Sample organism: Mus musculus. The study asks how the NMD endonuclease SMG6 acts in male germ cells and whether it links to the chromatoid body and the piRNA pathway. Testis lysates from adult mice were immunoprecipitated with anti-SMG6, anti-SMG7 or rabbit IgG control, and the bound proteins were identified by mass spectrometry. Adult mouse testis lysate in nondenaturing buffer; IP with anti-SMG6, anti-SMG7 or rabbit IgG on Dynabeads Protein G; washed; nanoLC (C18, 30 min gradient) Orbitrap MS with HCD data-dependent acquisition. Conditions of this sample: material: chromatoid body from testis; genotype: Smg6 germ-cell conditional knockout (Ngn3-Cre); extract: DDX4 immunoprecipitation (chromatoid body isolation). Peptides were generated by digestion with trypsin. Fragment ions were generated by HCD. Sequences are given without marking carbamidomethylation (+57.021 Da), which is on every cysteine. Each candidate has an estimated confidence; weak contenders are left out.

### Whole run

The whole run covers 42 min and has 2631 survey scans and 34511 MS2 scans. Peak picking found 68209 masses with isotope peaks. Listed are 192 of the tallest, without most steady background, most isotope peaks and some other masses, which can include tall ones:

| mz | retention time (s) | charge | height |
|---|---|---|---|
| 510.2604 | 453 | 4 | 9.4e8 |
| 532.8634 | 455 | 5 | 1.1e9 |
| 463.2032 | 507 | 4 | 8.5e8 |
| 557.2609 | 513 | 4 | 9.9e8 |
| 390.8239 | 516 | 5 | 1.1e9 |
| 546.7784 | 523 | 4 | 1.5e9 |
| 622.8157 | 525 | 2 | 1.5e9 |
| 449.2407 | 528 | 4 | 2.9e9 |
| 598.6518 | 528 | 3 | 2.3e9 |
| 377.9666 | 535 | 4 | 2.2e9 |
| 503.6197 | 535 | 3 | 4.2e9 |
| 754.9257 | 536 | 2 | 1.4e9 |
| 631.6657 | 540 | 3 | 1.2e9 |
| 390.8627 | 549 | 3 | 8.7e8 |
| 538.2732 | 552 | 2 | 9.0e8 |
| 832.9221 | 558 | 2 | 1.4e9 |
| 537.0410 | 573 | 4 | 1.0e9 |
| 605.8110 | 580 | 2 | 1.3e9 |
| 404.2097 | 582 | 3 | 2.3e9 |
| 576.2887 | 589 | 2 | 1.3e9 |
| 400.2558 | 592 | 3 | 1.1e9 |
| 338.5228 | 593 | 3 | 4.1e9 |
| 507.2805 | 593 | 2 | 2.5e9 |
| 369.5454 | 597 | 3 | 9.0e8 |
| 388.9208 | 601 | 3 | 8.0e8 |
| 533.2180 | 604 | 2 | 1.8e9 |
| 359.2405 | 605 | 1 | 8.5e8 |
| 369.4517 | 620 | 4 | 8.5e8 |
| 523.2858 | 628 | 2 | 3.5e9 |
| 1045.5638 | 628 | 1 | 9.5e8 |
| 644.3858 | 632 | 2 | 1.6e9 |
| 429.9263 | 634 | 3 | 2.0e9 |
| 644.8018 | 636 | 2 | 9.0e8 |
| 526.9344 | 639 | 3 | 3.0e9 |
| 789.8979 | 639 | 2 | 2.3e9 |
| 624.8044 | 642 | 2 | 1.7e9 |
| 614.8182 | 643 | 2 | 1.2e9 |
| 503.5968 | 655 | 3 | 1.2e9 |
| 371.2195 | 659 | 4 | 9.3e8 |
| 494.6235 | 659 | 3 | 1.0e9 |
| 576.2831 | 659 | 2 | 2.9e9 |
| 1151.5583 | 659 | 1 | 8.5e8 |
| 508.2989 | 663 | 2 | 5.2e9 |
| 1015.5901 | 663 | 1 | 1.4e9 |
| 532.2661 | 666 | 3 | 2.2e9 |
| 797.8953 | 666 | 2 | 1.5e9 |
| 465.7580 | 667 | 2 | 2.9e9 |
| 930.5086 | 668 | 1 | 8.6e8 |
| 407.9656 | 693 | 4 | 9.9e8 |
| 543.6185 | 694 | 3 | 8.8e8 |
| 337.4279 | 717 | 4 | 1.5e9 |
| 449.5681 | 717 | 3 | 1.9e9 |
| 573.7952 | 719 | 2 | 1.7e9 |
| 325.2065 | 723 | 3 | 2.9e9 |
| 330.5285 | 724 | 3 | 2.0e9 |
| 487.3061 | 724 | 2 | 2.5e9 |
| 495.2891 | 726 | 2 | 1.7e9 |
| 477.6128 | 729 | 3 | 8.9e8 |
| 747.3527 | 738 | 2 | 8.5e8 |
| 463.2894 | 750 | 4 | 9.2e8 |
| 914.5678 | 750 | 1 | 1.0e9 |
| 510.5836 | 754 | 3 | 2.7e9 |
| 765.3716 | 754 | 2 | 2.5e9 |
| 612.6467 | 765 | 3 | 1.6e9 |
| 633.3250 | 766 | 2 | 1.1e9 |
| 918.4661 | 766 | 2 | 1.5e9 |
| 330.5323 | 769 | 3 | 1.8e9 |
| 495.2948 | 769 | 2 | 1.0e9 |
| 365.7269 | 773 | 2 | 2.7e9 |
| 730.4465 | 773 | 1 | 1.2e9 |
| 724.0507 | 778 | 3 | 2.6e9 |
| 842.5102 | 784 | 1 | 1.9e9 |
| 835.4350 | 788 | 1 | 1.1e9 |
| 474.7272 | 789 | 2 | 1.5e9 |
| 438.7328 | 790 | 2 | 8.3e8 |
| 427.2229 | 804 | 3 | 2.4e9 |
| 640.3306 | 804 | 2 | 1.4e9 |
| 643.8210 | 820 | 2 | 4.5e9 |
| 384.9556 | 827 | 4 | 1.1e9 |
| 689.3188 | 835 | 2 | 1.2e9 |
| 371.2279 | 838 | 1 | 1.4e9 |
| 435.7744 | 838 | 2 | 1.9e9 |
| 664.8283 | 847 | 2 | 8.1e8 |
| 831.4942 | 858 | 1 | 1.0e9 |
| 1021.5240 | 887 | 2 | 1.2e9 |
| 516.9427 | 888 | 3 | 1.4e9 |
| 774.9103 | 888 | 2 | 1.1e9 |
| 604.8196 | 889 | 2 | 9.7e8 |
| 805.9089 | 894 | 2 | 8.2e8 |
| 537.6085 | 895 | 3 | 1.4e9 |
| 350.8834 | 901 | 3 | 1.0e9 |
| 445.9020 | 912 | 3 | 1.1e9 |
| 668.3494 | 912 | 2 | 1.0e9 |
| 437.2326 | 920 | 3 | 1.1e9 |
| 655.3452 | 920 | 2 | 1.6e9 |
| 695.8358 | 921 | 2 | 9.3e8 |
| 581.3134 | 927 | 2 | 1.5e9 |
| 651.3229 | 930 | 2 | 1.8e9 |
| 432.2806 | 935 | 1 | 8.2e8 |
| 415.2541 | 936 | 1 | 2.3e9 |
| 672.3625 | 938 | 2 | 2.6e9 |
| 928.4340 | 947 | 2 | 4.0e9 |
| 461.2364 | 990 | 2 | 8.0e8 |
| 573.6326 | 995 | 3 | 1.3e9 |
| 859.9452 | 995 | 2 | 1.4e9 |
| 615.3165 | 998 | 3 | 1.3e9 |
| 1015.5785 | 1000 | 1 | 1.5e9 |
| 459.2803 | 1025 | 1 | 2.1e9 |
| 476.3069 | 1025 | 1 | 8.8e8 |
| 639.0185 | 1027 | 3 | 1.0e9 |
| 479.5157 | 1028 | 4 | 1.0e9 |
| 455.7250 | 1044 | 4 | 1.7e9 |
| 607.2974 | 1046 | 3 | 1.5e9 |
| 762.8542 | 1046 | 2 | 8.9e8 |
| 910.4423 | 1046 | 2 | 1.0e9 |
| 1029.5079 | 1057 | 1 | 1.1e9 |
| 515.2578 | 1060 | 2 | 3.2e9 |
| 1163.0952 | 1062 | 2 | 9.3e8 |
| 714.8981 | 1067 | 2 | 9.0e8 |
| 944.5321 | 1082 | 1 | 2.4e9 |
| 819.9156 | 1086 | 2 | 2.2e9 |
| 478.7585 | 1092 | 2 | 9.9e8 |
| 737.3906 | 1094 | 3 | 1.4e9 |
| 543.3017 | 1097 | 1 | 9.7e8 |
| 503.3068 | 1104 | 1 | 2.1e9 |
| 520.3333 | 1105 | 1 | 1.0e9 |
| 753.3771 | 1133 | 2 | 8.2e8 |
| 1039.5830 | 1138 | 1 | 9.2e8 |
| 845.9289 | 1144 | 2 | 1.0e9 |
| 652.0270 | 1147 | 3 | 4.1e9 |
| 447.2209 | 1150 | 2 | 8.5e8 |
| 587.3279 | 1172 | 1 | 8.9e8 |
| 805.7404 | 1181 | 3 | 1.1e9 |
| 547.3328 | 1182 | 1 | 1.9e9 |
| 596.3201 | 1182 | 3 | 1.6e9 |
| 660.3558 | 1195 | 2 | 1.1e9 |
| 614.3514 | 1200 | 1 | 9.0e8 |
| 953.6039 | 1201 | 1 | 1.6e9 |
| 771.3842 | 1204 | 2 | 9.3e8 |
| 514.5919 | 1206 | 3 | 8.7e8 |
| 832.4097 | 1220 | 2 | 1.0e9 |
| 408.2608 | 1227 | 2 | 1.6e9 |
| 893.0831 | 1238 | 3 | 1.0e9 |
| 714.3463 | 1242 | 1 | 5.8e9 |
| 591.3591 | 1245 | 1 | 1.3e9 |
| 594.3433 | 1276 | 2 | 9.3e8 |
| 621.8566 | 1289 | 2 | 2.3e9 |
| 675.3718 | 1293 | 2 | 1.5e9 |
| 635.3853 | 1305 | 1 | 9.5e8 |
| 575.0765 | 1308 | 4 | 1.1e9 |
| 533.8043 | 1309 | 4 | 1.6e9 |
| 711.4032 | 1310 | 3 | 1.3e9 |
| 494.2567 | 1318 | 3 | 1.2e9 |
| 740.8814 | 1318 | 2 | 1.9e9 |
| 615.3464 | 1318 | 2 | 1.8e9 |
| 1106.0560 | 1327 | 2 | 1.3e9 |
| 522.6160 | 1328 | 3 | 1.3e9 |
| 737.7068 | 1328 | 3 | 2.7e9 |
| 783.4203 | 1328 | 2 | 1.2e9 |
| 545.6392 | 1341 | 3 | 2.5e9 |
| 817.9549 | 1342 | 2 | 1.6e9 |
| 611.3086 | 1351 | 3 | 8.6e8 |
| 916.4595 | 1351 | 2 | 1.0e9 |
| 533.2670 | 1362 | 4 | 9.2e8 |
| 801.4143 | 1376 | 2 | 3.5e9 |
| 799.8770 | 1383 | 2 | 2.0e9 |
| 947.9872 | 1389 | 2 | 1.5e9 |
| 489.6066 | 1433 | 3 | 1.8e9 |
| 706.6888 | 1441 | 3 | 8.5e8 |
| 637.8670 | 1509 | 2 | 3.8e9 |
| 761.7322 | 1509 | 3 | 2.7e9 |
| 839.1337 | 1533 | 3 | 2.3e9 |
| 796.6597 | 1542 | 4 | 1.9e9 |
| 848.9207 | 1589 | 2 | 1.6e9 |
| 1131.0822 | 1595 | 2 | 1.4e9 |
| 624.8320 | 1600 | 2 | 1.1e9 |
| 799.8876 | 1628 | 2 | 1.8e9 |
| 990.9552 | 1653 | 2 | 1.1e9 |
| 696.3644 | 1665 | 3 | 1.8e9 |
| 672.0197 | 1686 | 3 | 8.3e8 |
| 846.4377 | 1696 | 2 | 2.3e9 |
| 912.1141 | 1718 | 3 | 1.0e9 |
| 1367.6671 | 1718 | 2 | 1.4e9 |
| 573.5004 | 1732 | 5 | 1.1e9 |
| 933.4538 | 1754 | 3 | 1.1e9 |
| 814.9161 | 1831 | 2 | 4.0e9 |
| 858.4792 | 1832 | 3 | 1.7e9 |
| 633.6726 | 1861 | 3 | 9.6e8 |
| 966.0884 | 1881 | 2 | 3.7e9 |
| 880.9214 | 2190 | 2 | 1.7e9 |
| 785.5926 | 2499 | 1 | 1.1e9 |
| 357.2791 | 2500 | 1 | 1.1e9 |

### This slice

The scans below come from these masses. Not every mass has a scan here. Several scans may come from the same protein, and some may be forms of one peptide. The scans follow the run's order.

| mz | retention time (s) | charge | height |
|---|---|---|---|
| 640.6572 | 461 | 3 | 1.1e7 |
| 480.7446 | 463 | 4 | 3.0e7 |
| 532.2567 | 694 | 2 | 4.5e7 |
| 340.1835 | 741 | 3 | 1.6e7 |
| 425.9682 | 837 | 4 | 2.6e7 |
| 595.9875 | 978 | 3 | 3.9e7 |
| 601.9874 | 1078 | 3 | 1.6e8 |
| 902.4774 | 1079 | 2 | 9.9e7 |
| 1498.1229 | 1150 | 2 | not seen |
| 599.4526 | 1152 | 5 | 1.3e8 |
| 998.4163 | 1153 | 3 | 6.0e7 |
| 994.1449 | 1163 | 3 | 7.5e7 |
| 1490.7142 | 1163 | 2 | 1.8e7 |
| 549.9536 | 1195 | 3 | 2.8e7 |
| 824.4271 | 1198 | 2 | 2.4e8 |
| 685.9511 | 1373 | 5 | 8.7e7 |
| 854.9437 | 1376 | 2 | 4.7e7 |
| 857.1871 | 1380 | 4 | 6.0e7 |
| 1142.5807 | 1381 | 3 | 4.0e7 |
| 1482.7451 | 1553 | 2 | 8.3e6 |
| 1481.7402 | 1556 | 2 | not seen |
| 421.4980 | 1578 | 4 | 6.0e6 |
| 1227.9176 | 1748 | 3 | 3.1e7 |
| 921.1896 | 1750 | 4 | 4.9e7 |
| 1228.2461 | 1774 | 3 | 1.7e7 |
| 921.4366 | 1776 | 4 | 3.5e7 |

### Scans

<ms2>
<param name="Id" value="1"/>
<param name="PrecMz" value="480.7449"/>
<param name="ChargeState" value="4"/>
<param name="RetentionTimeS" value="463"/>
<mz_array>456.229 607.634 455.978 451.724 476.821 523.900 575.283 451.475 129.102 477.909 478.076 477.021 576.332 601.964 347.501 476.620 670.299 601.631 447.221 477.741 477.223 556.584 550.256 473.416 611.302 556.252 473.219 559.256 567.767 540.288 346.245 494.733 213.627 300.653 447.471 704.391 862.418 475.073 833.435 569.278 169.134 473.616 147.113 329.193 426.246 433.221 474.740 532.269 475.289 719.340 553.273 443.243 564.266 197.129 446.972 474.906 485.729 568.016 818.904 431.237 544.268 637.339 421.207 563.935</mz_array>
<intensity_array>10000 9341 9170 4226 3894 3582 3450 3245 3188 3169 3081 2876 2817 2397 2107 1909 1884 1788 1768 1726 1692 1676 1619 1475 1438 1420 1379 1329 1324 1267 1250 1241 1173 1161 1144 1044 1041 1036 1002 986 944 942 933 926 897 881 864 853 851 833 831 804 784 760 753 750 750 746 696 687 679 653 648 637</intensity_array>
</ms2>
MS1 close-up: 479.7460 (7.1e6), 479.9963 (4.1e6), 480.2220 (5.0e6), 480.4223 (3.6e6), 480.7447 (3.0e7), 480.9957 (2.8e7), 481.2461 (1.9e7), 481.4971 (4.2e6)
Top hit: VPSAKTN[Deamidated]GTTEEQTEAKK, 95%
Source protein: Cell growth-regulating nucleolar protein (Lyar, Q08288)
Interpreted peaks:
129.102 y1-H2O
147.113 y1
169.134 a2
197.129 b2
346.245 y3
455.978 y17(4+)
456.229 y17(4+) M+1
475.289 y4
532.269 y9(2+)
544.268 b11(2+)
575.283 y16(3+)
576.332 y5
607.634 y17(3+)
611.302 y11(2+)
704.391 y6
719.340 y13(2+)
818.904 y15(2+)
833.435 y7
862.418 y16(2+)

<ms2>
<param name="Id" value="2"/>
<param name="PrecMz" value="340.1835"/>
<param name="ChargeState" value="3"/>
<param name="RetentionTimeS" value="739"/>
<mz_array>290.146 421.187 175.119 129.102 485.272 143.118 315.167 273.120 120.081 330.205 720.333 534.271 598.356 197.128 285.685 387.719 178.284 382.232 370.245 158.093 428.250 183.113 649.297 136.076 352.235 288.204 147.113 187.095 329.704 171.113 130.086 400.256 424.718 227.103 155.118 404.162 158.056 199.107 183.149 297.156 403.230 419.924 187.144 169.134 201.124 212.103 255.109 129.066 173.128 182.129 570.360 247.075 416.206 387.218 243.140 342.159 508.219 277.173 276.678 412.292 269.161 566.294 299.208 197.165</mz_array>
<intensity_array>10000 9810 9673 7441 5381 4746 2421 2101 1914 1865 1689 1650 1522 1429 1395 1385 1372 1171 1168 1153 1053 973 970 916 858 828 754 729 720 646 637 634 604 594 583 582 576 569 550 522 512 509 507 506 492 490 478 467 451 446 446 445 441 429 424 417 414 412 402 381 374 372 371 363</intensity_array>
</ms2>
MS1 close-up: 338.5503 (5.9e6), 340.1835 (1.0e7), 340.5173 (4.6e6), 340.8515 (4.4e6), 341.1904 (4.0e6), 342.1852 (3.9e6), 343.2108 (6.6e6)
Top hit: GLKADLMDR, 99%
Source protein: Heterogeneous nuclear ribonucleoprotein U (Hnrnpu, Q8VEK3)
Interpreted peaks:
143.118 a2
158.093 y1-NH3
171.113 b2
175.119 y1
243.140 b5(2+)
247.075 internal-MD
273.120 y2-NH3
290.146 y2
299.208 b3
315.167 internal-KAD
352.235 b4-H2O
370.245 b4
404.162 y3-NH3
416.206 y7-NH3(2+)
421.187 y3
424.718 y7(2+)
428.250 internal-LKAD
485.272 b5
534.271 y4
570.360 a6
598.356 b6
649.297 y5
720.333 y6

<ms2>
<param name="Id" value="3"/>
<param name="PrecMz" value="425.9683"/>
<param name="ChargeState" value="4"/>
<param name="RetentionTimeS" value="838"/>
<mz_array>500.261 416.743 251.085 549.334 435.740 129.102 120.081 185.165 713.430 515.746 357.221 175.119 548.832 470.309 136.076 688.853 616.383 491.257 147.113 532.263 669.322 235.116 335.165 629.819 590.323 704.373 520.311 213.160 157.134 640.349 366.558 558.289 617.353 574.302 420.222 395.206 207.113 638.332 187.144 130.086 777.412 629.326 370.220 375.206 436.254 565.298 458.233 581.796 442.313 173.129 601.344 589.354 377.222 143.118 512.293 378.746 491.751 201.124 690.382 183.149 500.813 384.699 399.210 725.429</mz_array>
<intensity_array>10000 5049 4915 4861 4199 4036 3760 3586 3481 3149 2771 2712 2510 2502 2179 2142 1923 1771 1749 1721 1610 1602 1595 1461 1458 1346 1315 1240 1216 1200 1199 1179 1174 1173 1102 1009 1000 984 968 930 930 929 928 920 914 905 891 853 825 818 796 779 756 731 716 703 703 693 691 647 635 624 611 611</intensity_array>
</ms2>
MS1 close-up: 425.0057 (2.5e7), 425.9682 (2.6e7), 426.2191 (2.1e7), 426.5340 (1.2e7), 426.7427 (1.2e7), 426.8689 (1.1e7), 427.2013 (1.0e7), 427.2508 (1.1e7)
Top hit: GKVSEGIDFVHHYGR, 99%
Source protein: General transcription and DNA repair factor IIH helicase subunit XPD (Ercc2, O08811)
Interpreted peaks:
120.081 imm F
136.076 imm Y
175.119 y1
335.165 y5(2+)
384.699 y6(2+)
395.206 y3
458.233 y7(2+)
515.746 y8(2+)
532.263 y4
558.289 b6
669.322 y5

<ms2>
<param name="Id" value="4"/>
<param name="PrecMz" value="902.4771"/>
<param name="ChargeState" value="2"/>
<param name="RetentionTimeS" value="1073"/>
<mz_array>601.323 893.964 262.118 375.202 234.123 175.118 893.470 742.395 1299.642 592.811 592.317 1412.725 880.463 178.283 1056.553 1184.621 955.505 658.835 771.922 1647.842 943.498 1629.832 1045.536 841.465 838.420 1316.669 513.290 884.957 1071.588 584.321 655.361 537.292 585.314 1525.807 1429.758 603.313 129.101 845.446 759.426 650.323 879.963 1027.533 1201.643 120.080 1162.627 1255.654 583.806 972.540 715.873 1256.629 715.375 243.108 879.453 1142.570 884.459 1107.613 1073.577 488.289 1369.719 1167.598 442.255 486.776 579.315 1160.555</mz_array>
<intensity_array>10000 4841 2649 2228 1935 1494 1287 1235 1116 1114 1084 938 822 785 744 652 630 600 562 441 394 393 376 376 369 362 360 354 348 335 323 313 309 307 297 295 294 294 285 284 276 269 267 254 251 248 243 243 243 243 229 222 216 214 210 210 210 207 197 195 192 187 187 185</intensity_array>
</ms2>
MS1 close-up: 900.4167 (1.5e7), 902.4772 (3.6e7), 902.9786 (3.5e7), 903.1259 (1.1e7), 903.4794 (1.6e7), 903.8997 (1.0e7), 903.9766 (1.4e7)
Top hit: NFILDQTNVSAAAQRR, 99%
Source protein: Heterogeneous nuclear ribonucleoprotein U (Hnrnpu, Q8VEK3)
Interpreted peaks:
120.080 imm F
175.118 y1
234.123 a2
262.118 b2
375.202 b3
442.255 y3-NH3
486.776 y9(2+)
488.289 b4
513.290 y4-NH3
537.292 y10(2+)
584.321 y5-NH3
585.314 b5-H2O
592.317 y11-H2O(2+)
592.811 y11-NH3(2+)
601.323 y11(2+)
603.313 b5
650.323 y12-NH3(2+)
655.361 y6-NH3
658.835 y12(2+)
715.375 y13(2+)
715.873 y13(2+) M+1
742.395 y7-NH3
759.426 y7
771.922 y14(2+)
841.465 y8-NH3
845.446 y15(2+)
893.470 precursor-H2O(2+)
893.964 precursor-NH3(2+)
955.505 y9-NH3
972.540 y9
1027.533 b9-H2O
1045.536 b9
1056.553 y10-NH3
1073.577 y10
1184.621 y11-NH3
1201.643 y11
1256.629 b12-H2O
1299.642 y12-NH3
1316.669 y12
1412.725 y13-NH3
1429.758 y13
1525.807 y14-NH3
1629.832 b15

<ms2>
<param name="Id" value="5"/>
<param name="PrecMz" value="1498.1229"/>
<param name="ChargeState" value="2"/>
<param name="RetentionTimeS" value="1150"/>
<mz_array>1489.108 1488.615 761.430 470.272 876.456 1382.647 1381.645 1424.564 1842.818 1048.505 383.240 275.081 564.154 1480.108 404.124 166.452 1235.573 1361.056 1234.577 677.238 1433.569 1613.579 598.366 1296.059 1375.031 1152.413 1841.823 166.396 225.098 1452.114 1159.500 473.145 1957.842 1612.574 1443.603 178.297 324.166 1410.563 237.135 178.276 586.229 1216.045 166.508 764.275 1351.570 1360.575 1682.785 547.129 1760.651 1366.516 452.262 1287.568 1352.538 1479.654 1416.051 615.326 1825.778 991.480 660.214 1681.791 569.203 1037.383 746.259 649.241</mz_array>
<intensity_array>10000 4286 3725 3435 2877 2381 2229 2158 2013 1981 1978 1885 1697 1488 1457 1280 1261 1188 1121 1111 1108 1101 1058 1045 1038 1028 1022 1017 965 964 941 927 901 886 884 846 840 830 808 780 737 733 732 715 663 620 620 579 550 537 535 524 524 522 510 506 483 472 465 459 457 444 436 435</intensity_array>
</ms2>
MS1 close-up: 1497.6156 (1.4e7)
Top hit: NCECLSCIDCGKDFWGDDYKSHVK as its M+2 isotope, 99%
Source protein: Cell growth-regulating nucleolar protein (Lyar, Q08288)
Interpreted peaks:
225.098 internal-SH
237.135 internal-HV
275.081 b2
324.166 internal-SHV
383.240 y3
404.124 b3
452.262 y4-H2O
470.272 y4
547.129 b4-NH3
564.154 b4
598.366 y5
649.241 a5
660.214 b5-NH3
677.238 b5
746.259 b6-H2O
761.430 y6
764.275 b6
876.456 y7
991.480 y8
1037.383 b8
1048.505 y9
1152.413 b9
1234.577 y10
1235.573 y10 M+1
1351.570 y22-NH3(2+)
1381.645 y11
1382.647 y11 M+1
1479.654 y12-NH3
1488.615 precursor-NH3(2+)
1489.108 precursor-NH3(2+) M+1
1612.574 b13
1613.579 b13 M+1
1681.791 y14
1682.785 y14 M+1
1841.823 y15
1842.818 y15 M+1

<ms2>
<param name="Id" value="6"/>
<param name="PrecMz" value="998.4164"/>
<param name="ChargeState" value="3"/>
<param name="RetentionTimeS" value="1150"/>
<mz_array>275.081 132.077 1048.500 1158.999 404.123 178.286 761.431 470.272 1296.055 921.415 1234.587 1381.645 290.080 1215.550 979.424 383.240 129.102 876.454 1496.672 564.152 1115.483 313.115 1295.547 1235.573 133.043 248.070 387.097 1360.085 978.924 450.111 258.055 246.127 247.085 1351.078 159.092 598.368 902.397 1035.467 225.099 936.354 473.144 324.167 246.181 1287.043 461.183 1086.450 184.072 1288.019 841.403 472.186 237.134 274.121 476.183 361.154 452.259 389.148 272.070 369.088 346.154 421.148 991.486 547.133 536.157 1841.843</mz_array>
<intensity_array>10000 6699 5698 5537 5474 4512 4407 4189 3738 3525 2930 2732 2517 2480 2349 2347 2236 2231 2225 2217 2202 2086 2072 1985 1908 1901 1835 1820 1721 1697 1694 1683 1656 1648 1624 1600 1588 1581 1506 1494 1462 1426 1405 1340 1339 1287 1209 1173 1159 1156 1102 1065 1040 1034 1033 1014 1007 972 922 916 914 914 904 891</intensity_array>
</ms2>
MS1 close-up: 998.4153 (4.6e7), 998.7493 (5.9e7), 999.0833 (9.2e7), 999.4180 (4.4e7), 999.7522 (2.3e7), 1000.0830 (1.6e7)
Top hit: NCECLSCIDCGKDFWGDDYKSHVK, 99%
Source protein: Cell growth-regulating nucleolar protein (Lyar, Q08288)
Interpreted peaks:
129.102 y1-H2O
133.043 imm C(cam)
159.092 imm W
225.099 internal-SH
237.134 internal-HV
246.127 internal-CL-CO
246.181 y2
247.085 a2
248.070 internal-SC
258.055 b2-NH3
272.070 internal-CE-H2O
274.121 internal-CL
275.081 b2
290.080 internal-CE
324.167 internal-SHV
346.154 internal-CGK
361.154 internal-CLS
383.240 y3
387.097 b3-NH3
389.148 internal-CID
404.123 b3
450.111 internal-CEC
452.259 y4-H2O
461.183 internal-DCGK
470.272 y4
476.183 internal-SCID
536.157 a4
547.133 b4-NH3
564.152 b4
598.368 y5
761.431 y6
841.403 y14(2+)
876.454 y7
921.415 y15(2+)
978.924 y16(2+)
979.424 y16(2+) M+1
991.486 y8
1035.467 y17(2+)
1048.500 y9
1115.483 y18(2+)
1158.999 y19(2+)
1215.550 y20(2+)
1234.587 y10
1287.043 y21-NH3(2+)
1295.547 y21(2+)
1296.055 y21(2+) M+1
1351.078 y22-H2O(2+)
1360.085 y22(2+)
1381.645 y11
1496.672 y12
1841.843 y15

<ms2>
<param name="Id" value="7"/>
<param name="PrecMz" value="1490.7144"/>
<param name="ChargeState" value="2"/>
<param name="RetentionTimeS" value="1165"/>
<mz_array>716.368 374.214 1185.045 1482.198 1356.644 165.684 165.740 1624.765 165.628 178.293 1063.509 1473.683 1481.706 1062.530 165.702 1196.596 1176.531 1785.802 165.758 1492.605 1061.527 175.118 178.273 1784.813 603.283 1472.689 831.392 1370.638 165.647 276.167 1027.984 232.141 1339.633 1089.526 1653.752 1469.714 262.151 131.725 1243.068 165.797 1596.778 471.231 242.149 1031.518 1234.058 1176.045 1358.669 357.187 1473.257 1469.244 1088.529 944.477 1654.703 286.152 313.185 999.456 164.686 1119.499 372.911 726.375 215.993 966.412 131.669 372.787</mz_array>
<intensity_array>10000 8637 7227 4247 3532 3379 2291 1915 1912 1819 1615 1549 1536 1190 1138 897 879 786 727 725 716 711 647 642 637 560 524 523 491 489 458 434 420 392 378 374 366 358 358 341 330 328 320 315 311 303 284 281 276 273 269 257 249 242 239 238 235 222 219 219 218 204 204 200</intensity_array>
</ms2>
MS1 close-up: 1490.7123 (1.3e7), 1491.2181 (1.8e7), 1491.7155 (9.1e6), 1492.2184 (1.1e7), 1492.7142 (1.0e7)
Top hit: LQAALDNEAGGRPAMEPGNGSLDLGGDAAGR, 99%
Source protein: Heterogeneous nuclear ribonucleoprotein U (Hnrnpu, Q8VEK3)
Interpreted peaks:
175.118 y1
232.141 y2
242.149 b2
286.152 y3-NH3
313.185 b3
357.187 y4-NH3
374.214 y4
471.231 y5-H2O
603.283 y7
716.368 y8
726.375 b7
831.392 y9
944.477 y10
1027.984 y22(2+)
1031.518 y11
1063.509 y23(2+)
1088.529 y12
1119.499 y24-NH3(2+)
1176.045 y25-H2O(2+)
1176.531 y25-NH3(2+)
1185.045 y25(2+)
1196.596 b12
1234.058 y26-NH3(2+)
1339.633 b28(2+)
1356.644 y15
1481.706 precursor-H2O(2+)
1482.198 precursor-NH3(2+)
1596.778 a16
1624.765 b16
1784.813 y19
1785.802 y19 M+1

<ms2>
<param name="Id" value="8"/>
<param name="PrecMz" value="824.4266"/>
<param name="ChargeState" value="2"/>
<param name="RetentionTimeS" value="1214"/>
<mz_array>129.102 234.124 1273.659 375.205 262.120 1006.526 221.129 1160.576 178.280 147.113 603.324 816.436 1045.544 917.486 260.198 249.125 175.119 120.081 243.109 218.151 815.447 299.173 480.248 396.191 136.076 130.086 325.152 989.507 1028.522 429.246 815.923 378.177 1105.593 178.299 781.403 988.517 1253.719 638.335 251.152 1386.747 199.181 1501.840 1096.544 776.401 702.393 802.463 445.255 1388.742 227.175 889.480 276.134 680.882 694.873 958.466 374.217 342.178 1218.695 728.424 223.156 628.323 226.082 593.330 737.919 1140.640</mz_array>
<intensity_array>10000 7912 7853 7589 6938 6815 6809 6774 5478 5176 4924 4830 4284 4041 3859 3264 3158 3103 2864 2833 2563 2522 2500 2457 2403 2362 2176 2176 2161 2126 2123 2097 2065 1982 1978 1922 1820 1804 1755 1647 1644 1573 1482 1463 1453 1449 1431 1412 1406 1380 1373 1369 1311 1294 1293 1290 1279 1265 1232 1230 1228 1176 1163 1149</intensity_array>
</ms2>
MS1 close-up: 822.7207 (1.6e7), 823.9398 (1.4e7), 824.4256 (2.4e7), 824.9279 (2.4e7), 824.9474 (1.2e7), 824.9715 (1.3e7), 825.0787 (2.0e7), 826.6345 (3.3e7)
Relative to scan 4, this peptide measures about 156.10 Da lighter. Shared peaks include scan 4's b2, b3, b5, b9 and y1. Shifted by that mass: scan 4's y9 to 816.436 (y8 here), y10 to 917.486 (y9 here), y12 to 1160.576 (y11 here), y13 to 1273.659 (y12 here).
Top hit: NFILDQTNVSAAAQR, 99%
Source protein: Heterogeneous nuclear ribonucleoprotein U (Hnrnpu, Q8VEK3)
Interpreted peaks:
120.081 imm F
175.119 y1
234.124 a2
262.120 b2
342.178 internal-AAAQ
374.217 y3
375.205 b3
445.255 y4
603.324 b5
628.323 y12-H2O(2+)
702.393 y7
815.923 precursor-NH3(2+)
816.436 y8
917.486 y9
1028.522 b9-NH3
1045.544 b9
1160.576 y11
1273.659 y12
1386.747 y13

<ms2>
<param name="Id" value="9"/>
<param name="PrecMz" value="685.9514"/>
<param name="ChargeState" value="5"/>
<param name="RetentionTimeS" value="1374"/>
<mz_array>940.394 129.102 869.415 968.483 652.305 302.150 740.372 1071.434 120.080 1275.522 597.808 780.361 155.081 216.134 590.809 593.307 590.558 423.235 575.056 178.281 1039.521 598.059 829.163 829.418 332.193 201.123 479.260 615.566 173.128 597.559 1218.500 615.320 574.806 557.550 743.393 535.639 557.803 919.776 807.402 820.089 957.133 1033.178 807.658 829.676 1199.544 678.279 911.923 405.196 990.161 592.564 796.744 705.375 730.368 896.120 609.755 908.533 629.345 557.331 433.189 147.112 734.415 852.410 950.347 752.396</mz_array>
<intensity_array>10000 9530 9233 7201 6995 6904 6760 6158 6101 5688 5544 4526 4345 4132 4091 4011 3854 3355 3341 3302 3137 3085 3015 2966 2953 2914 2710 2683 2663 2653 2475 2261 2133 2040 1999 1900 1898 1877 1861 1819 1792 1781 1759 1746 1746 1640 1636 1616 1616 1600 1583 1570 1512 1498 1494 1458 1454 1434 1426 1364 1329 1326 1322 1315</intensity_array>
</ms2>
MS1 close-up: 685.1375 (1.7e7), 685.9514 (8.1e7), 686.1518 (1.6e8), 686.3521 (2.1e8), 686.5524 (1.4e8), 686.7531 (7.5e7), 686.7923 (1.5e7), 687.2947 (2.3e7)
Top hit: ISKEVLADRPLFPHVLCHNCAVEFNFGQK, 99%
Source protein: Heterogeneous nuclear ribonucleoprotein U (Hnrnpu, Q8VEK3)
Interpreted peaks:
120.080 imm F
129.102 y1-H2O
147.112 y1
173.128 a2
201.123 b2
332.193 y3
479.260 y4
557.331 b5
593.307 y5
740.372 y6
820.089 b21(3+)
869.415 y7
896.120 b23(3+)
908.533 b16(2+)
911.923 y15(2+)
957.133 y24(3+)
968.483 y8
990.161 y25(3+)
1033.178 y26(3+)
1039.521 y9
1199.544 y10

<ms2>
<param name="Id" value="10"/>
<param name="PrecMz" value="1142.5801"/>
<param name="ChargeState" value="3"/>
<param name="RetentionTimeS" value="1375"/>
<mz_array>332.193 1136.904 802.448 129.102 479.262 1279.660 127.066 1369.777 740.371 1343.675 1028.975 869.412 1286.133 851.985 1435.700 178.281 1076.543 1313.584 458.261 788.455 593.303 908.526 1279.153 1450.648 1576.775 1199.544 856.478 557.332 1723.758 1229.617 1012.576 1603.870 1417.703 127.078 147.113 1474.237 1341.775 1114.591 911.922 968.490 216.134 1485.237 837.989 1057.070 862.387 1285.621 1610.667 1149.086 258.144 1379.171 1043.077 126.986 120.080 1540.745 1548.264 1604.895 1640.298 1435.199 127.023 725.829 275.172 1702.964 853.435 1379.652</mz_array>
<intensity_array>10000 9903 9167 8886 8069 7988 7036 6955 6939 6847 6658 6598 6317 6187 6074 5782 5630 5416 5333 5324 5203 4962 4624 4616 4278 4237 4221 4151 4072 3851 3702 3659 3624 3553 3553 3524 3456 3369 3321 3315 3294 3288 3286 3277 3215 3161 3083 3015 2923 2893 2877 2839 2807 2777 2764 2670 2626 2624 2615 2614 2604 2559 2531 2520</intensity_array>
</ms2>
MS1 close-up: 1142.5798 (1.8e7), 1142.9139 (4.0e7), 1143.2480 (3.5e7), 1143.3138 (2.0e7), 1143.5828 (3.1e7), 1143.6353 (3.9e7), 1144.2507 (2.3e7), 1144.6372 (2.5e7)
Same neutral mass as scan 9, in a different charge state and at about the same time. The peaks in common include that scan's y3, y4, y5, y6, y7, y8, y10 and y15(2+).
Top hit: ISKEVLADRPLFPHVLCHNCAVEFNFGQK, 99%
Source protein: Heterogeneous nuclear ribonucleoprotein U (Hnrnpu, Q8VEK3)
Interpreted peaks:
120.080 imm F
129.102 y1-H2O
147.113 y1
216.134 internal-SK
258.144 y2-NH3
275.172 y2
332.193 y3
458.261 b4
479.262 y4
557.332 b5
593.303 y5
725.829 y12(2+)
740.371 y6
802.448 b14(2+)
851.985 b15(2+)
856.478 b8
862.387 y14(2+)
869.412 y7
908.526 b16(2+)
911.922 y15(2+)
968.490 y8
1012.576 b9
1028.975 y17(2+)
1057.070 b18(2+)
1136.904 precursor-NH3(3+)
1199.544 y10
1229.617 b21(2+)
1279.153 b22(2+)
1279.660 b22(2+) M+1
1285.621 y21(2+)
1286.133 y21(2+) M+1
1313.584 y11
1343.675 b23(2+)
1369.777 b12
1435.199 y24(2+)
1435.700 y24(2+) M+1
1450.648 y12
1474.237 b25(2+)
1540.745 y26-NH3(2+)
1603.870 b14
1610.667 y13
1640.298 b28(2+)
1702.964 b15
1723.758 y14

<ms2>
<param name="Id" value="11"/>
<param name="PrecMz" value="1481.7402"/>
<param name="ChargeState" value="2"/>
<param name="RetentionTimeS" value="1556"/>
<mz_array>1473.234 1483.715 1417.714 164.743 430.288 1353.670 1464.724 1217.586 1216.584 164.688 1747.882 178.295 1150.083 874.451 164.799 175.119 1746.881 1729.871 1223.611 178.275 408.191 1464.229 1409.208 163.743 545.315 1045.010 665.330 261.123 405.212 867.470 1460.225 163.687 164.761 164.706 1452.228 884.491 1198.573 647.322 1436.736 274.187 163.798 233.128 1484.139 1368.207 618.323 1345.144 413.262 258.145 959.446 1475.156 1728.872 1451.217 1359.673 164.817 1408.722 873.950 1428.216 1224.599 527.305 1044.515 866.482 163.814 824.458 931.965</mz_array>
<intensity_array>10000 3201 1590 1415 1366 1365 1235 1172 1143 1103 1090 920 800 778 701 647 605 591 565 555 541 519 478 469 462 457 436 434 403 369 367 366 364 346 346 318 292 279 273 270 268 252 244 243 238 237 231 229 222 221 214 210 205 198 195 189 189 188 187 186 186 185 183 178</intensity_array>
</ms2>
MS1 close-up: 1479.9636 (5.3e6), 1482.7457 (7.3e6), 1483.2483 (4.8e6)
Top hit: EKPYFPIPEDCTFIQNVPLEDRVR, 90%
Source protein: Heterogeneous nuclear ribonucleoprotein U (Hnrnpu, Q8VEK3)
Interpreted peaks:
175.119 y1
233.128 internal-PY-CO
258.145 b2
261.123 internal-PY
274.187 y2
408.191 internal-PYF
413.262 y3-NH3
430.288 y3
527.305 y4-H2O
545.315 y4
647.322 b5-H2O
665.330 b5
866.482 y7-H2O
867.470 y7-NH3
873.950 y14(2+)
884.491 y7
1044.515 y17(2+)
1045.010 y17(2+) M+1
1198.573 b10-H2O
1216.584 b10
1217.586 b10 M+1
1345.144 b22(2+)
1408.722 y23-NH3(2+)
1473.234 precursor-NH3(2+)
1728.872 y14-H2O
1729.871 y14-NH3
1746.881 y14
1747.882 y14 M+1

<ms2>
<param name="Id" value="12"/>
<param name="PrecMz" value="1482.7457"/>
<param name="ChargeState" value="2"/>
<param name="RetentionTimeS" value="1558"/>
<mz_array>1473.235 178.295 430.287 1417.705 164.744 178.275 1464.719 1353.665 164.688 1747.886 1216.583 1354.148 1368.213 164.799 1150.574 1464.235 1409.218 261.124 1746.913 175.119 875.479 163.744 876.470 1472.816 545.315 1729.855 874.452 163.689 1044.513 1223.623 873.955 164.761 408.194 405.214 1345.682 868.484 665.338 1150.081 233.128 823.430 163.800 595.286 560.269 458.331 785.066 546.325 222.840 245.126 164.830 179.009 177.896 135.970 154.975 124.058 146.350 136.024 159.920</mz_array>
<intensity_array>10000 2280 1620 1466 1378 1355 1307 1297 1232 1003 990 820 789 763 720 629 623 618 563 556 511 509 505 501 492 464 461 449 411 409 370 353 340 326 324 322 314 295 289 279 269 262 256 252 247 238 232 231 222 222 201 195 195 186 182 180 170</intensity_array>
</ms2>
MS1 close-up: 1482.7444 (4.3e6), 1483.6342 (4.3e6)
Top hit: EKPYFPIPEDCTFIQNVPLEDRVR as its M+2 isotope, 70%; EKPYFPIPEDCTFIQN[Deamidated]VPLEDRVR as its M+1 isotope, 10%; EKPYFPIPEDCTFIQ[Deamidated]NVPLEDRVR as its M+1 isotope, 10%
A deamidated peptide is hard to tell from a heavier isotope of the unmodified one.
Source protein: Heterogeneous nuclear ribonucleoprotein U (Hnrnpu, Q8VEK3)
Interpreted peaks, taking the likeliest candidate:
175.119 y1
408.194 internal-PYF
430.287 y3
545.315 y4
665.338 b5
873.955 y14(2+)
874.452 y14(2+) M+1
875.479 b7
1044.513 y17(2+)
1216.583 b10
1473.235 precursor-NH3(2+)
1729.855 y14-NH3
1746.913 y14

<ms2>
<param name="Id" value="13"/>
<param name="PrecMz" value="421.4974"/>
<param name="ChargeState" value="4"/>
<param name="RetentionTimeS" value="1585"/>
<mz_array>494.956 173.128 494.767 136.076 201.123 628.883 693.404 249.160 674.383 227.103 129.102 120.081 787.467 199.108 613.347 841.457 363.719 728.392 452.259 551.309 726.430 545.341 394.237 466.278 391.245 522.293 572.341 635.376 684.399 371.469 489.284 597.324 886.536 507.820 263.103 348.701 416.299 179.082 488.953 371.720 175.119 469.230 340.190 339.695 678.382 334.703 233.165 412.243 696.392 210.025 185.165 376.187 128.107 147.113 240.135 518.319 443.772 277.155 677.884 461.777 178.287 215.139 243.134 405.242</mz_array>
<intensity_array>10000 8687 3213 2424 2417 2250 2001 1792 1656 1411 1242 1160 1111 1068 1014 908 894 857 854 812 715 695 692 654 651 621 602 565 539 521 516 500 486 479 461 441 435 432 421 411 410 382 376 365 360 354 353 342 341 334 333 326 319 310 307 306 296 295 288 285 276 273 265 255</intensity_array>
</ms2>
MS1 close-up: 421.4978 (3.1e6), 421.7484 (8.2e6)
Top hit: TVPEIEKVIEELRK, 99%
Source protein: General transcription and DNA repair factor IIH helicase subunit XPD (Ercc2, O08811)
Interpreted peaks:
129.102 y1-H2O
147.113 y1
173.128 a2
199.108 internal-PE-CO
201.123 b2
215.139 internal-EI-CO
227.103 internal-PE
243.134 internal-EI
340.190 internal-PEI
371.469 y12(4+)
371.720 y12(4+) M+1
394.237 y6(2+)
416.299 y3
443.772 y7(2+)
469.230 internal-PEIE
494.956 y12(3+)
507.820 y8(2+)
522.293 b5-H2O
545.341 y4
572.341 y9(2+)
597.324 internal-PEIEK
628.883 y10(2+)
674.383 y5
684.399 y11-H2O(2+)
693.404 y11(2+)
696.392 internal-PEIEKV
787.467 y6
886.536 y7

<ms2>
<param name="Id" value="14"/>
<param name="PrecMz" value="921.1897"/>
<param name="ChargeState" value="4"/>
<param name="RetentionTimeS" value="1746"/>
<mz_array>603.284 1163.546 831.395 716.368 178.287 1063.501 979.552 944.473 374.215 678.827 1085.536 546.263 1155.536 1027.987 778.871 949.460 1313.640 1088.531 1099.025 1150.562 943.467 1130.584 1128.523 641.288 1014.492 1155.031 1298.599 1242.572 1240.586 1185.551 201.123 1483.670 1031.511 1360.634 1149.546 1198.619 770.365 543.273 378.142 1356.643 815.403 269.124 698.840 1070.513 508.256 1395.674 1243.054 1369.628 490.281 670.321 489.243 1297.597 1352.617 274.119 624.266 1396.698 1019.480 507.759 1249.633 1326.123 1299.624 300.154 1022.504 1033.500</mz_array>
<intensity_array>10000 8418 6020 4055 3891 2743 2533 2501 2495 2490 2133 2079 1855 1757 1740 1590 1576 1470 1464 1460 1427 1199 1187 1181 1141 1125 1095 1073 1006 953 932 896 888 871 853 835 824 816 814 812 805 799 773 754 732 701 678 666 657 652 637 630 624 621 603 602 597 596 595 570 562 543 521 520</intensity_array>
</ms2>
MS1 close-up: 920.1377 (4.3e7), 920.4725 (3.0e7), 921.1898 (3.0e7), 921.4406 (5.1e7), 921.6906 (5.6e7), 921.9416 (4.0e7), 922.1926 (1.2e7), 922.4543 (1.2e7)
Compared with scan 7, this peptide measures about 701.32 Da heavier. Recurring here: that scan's y8, y9, y10, y11, y12, y15, y22(2+) and y23(2+). Moved by the same mass: that scan's b2 to 943.467 (b8 here), b3 to 1014.492 (b9 here).
Top hit: ADLMDRLQAALDNEAGGRPAMEPGNGSLDLGGDAAGR, 99%
Source protein: Heterogeneous nuclear ribonucleoprotein U (Hnrnpu, Q8VEK3)
Interpreted peaks:
201.123 internal-SL
269.124 internal-PGN
300.154 b3
374.215 y4
489.243 y5
507.759 b9(2+)
508.256 b9(2+) M+1
543.273 b10(2+)
546.263 y6
603.284 y7
670.321 y15-NH3(2+)
678.827 y15(2+)
716.368 y8
770.365 b14-NH3(2+)
778.871 b14(2+)
815.403 b7
831.395 y9
943.467 b8
944.473 y10
949.460 b18(2+)
1014.492 b9
1019.480 y22-NH3(2+)
1027.987 y22(2+)
1031.511 y11
1033.500 b20(2+)
1063.501 y23(2+)
1070.513 y12-H2O
1085.536 b10
1088.531 y12
1099.025 b21(2+)
1155.031 b22-NH3(2+)
1155.536 b22-NH3(2+) M+1
1163.546 b22(2+)
1185.551 y13-NH3
1198.619 b11
1240.586 b24(2+)
1242.572 y26(2+)
1297.597 b25(2+)
1313.640 b12
1326.123 b26(2+)
1356.643 y15
1360.634 b27-H2O(2+)
1369.628 b27(2+)
1483.670 b29(2+)

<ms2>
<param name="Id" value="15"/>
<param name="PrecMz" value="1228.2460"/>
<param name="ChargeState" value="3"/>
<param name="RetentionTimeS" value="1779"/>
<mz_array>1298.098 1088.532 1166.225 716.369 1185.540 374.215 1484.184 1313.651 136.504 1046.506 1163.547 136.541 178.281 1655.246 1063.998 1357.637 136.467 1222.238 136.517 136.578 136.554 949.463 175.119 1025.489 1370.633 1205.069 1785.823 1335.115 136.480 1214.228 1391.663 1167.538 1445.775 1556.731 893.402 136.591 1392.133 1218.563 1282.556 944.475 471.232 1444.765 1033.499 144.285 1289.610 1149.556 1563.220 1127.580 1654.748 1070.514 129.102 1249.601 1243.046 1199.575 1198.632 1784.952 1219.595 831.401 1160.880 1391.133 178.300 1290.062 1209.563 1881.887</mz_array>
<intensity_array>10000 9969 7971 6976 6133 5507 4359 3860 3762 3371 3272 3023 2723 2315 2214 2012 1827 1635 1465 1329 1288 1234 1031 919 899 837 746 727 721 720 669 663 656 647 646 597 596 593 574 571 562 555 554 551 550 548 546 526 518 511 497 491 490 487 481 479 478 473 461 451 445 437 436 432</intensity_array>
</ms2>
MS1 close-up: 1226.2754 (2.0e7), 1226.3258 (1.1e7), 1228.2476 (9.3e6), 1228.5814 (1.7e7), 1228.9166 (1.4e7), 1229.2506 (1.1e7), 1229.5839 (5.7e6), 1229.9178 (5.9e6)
Against scan 14, the neutral mass is about 0.99 Da heavier. Recurring here: that scan's b18(2+), b20(2+), b22(2+), y4, y8, y9, y10 and y12. Moved by the same mass, divided by the ion's charge: that scan's b25(2+) to 1298.098, b29(2+) to 1484.184, y15 to 1357.637, y23(2+) to 1063.998, y26(2+) to 1243.046.
Top hit: ADLMDRLQAALDNEAGGRPAMEPGN[Deamidated]GSLDLGGDAAGR, 90%
Source protein: Heterogeneous nuclear ribonucleoprotein U (Hnrnpu, Q8VEK3)
Interpreted peaks:
175.119 y1
374.215 y4
471.232 y5-H2O
716.369 y8
831.401 y9
893.402 y19(2+)
944.475 y10
949.463 b18(2+)
1033.499 b20(2+)
1063.998 y23(2+)
1070.514 y12-H2O
1088.532 y12
1163.547 b22(2+)
1166.225 y35(3+)
1185.540 y25(2+)
1198.632 b11
1222.238 precursor-H2O(3+)
1243.046 y26(2+)
1298.098 b25(2+)
1313.651 b12
1335.115 y28(2+)
1357.637 y15
1370.633 y29(2+)
1484.184 b29(2+)
1556.731 b14
1655.246 b33(2+)
1785.823 y19

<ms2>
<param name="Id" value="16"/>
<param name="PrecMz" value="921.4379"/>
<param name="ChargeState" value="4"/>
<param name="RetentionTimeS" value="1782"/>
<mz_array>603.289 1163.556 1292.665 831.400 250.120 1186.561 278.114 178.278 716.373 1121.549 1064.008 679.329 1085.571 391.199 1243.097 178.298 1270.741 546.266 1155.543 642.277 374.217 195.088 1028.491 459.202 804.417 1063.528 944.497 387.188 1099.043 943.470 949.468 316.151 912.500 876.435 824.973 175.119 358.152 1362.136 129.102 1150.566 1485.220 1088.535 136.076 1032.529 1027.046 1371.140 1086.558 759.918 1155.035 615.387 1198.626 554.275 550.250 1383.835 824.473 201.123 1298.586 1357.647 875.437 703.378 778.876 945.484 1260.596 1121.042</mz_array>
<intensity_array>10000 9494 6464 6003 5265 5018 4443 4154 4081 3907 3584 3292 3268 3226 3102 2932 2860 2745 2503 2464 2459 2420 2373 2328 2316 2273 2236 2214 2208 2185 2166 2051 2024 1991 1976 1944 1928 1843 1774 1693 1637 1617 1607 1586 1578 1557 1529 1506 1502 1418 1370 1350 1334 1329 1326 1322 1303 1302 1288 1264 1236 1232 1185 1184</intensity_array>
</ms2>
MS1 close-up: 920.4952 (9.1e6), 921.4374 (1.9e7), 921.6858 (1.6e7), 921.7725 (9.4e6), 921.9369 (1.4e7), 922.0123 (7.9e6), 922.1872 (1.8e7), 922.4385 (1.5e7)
The same neutral mass as scan 15, in a different charge state and at about the same time. The peaks in common include scan 15's b22(2+), y1, y4, y8, y9, y12, y15 and y23(2+).
Top hit: ADLMDRLQAALDNEAGGRPAMEPGN[Deamidated]GSLDLGGDAAGR, 85%
Source protein: Heterogeneous nuclear ribonucleoprotein U (Hnrnpu, Q8VEK3)
Interpreted peaks:
175.119 y1
316.151 internal-SLD
374.217 y4
546.266 y6
603.289 y7
679.329 y15(2+)
716.373 y8
778.876 b14(2+)
831.400 y9
943.470 b8
944.497 y10
949.468 b18(2+)
1028.491 y22(2+)
1064.008 y23(2+)
1088.535 y12
1099.043 b21(2+)
1155.035 b22-NH3(2+)
1155.543 b22-NH3(2+) M+1
1163.556 b22(2+)
1186.561 y13-NH3
1198.626 b11
1260.596 y14
1357.647 y15
1362.136 y29-NH3(2+)

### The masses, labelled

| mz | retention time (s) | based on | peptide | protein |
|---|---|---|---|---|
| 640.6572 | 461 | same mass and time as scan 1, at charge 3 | VPSAKTN[Deamidated]GTTEEQTEAKK | Lyar |
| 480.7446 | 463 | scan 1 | VPSAKTN[Deamidated]GTTEEQTEAKK | Lyar |
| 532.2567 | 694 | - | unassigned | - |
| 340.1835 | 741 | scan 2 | GLKADLMDR | Hnrnpu |
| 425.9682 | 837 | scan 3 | GKVSEGIDFVHHYGR | Ercc2 |
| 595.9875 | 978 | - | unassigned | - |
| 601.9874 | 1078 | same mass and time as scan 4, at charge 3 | NFILDQTNVSAAAQRR | Hnrnpu |
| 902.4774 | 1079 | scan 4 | NFILDQTNVSAAAQRR | Hnrnpu |
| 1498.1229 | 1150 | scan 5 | NCECLSCIDCGKDFWGDDYKSHVK as its M+2 isotope | Lyar |
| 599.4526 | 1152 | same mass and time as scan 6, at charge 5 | NCECLSCIDCGKDFWGDDYKSHVK | Lyar |
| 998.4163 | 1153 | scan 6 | NCECLSCIDCGKDFWGDDYKSHVK | Lyar |
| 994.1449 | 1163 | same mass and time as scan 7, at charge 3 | LQAALDNEAGGRPAMEPGNGSLDLGGDAAGR | Hnrnpu |
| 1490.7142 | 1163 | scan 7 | LQAALDNEAGGRPAMEPGNGSLDLGGDAAGR | Hnrnpu |
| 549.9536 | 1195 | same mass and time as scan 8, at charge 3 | NFILDQTNVSAAAQR | Hnrnpu |
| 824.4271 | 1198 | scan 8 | NFILDQTNVSAAAQR | Hnrnpu |
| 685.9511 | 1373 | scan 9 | ISKEVLADRPLFPHVLCHNCAVEFNFGQK | Hnrnpu |
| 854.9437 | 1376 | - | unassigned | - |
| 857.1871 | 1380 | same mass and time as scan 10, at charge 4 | ISKEVLADRPLFPHVLCHNCAVEFNFGQK | Hnrnpu |
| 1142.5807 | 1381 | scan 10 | ISKEVLADRPLFPHVLCHNCAVEFNFGQK | Hnrnpu |
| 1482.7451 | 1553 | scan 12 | EKPYFPIPEDCTFIQNVPLEDRVR as its M+2 isotope (uncertain) | Hnrnpu |
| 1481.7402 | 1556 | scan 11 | EKPYFPIPEDCTFIQNVPLEDRVR | Hnrnpu |
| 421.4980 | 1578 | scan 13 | TVPEIEKVIEELRK | Ercc2 |
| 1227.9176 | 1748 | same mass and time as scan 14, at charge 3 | ADLMDRLQAALDNEAGGRPAMEPGNGSLDLGGDAAGR | Hnrnpu |
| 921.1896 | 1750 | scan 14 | ADLMDRLQAALDNEAGGRPAMEPGNGSLDLGGDAAGR | Hnrnpu |
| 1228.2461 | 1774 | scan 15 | ADLMDRLQAALDNEAGGRPAMEPGN[Deamidated]GSLDLGGDAAGR | Hnrnpu |
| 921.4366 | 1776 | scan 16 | ADLMDRLQAALDNEAGGRPAMEPGN[Deamidated]GSLDLGGDAAGR | Hnrnpu |

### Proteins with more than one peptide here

- Scans 1, 5 and 6: 2 peptides of Cell growth-regulating nucleolar protein (Lyar, Q08288). These scans cover residues 27-50 and 166-183 of its 388 residues.
- Scans 2, 4, 7, 8, 9, 10, 11, 12, 14, 15 and 16: 7 peptides of Heterogeneous nuclear ribonucleoprotein U (Hnrnpu, Q8VEK3). These scans cover residues 29-68, 410-462 and 552-567 of its 800 residues.
- Scans 3 and 13: 2 peptides of General transcription and DNA repair factor IIH helicase subunit XPD (Ercc2, O08811). These scans cover residues 76-89 and 602-616 of its 760 residues.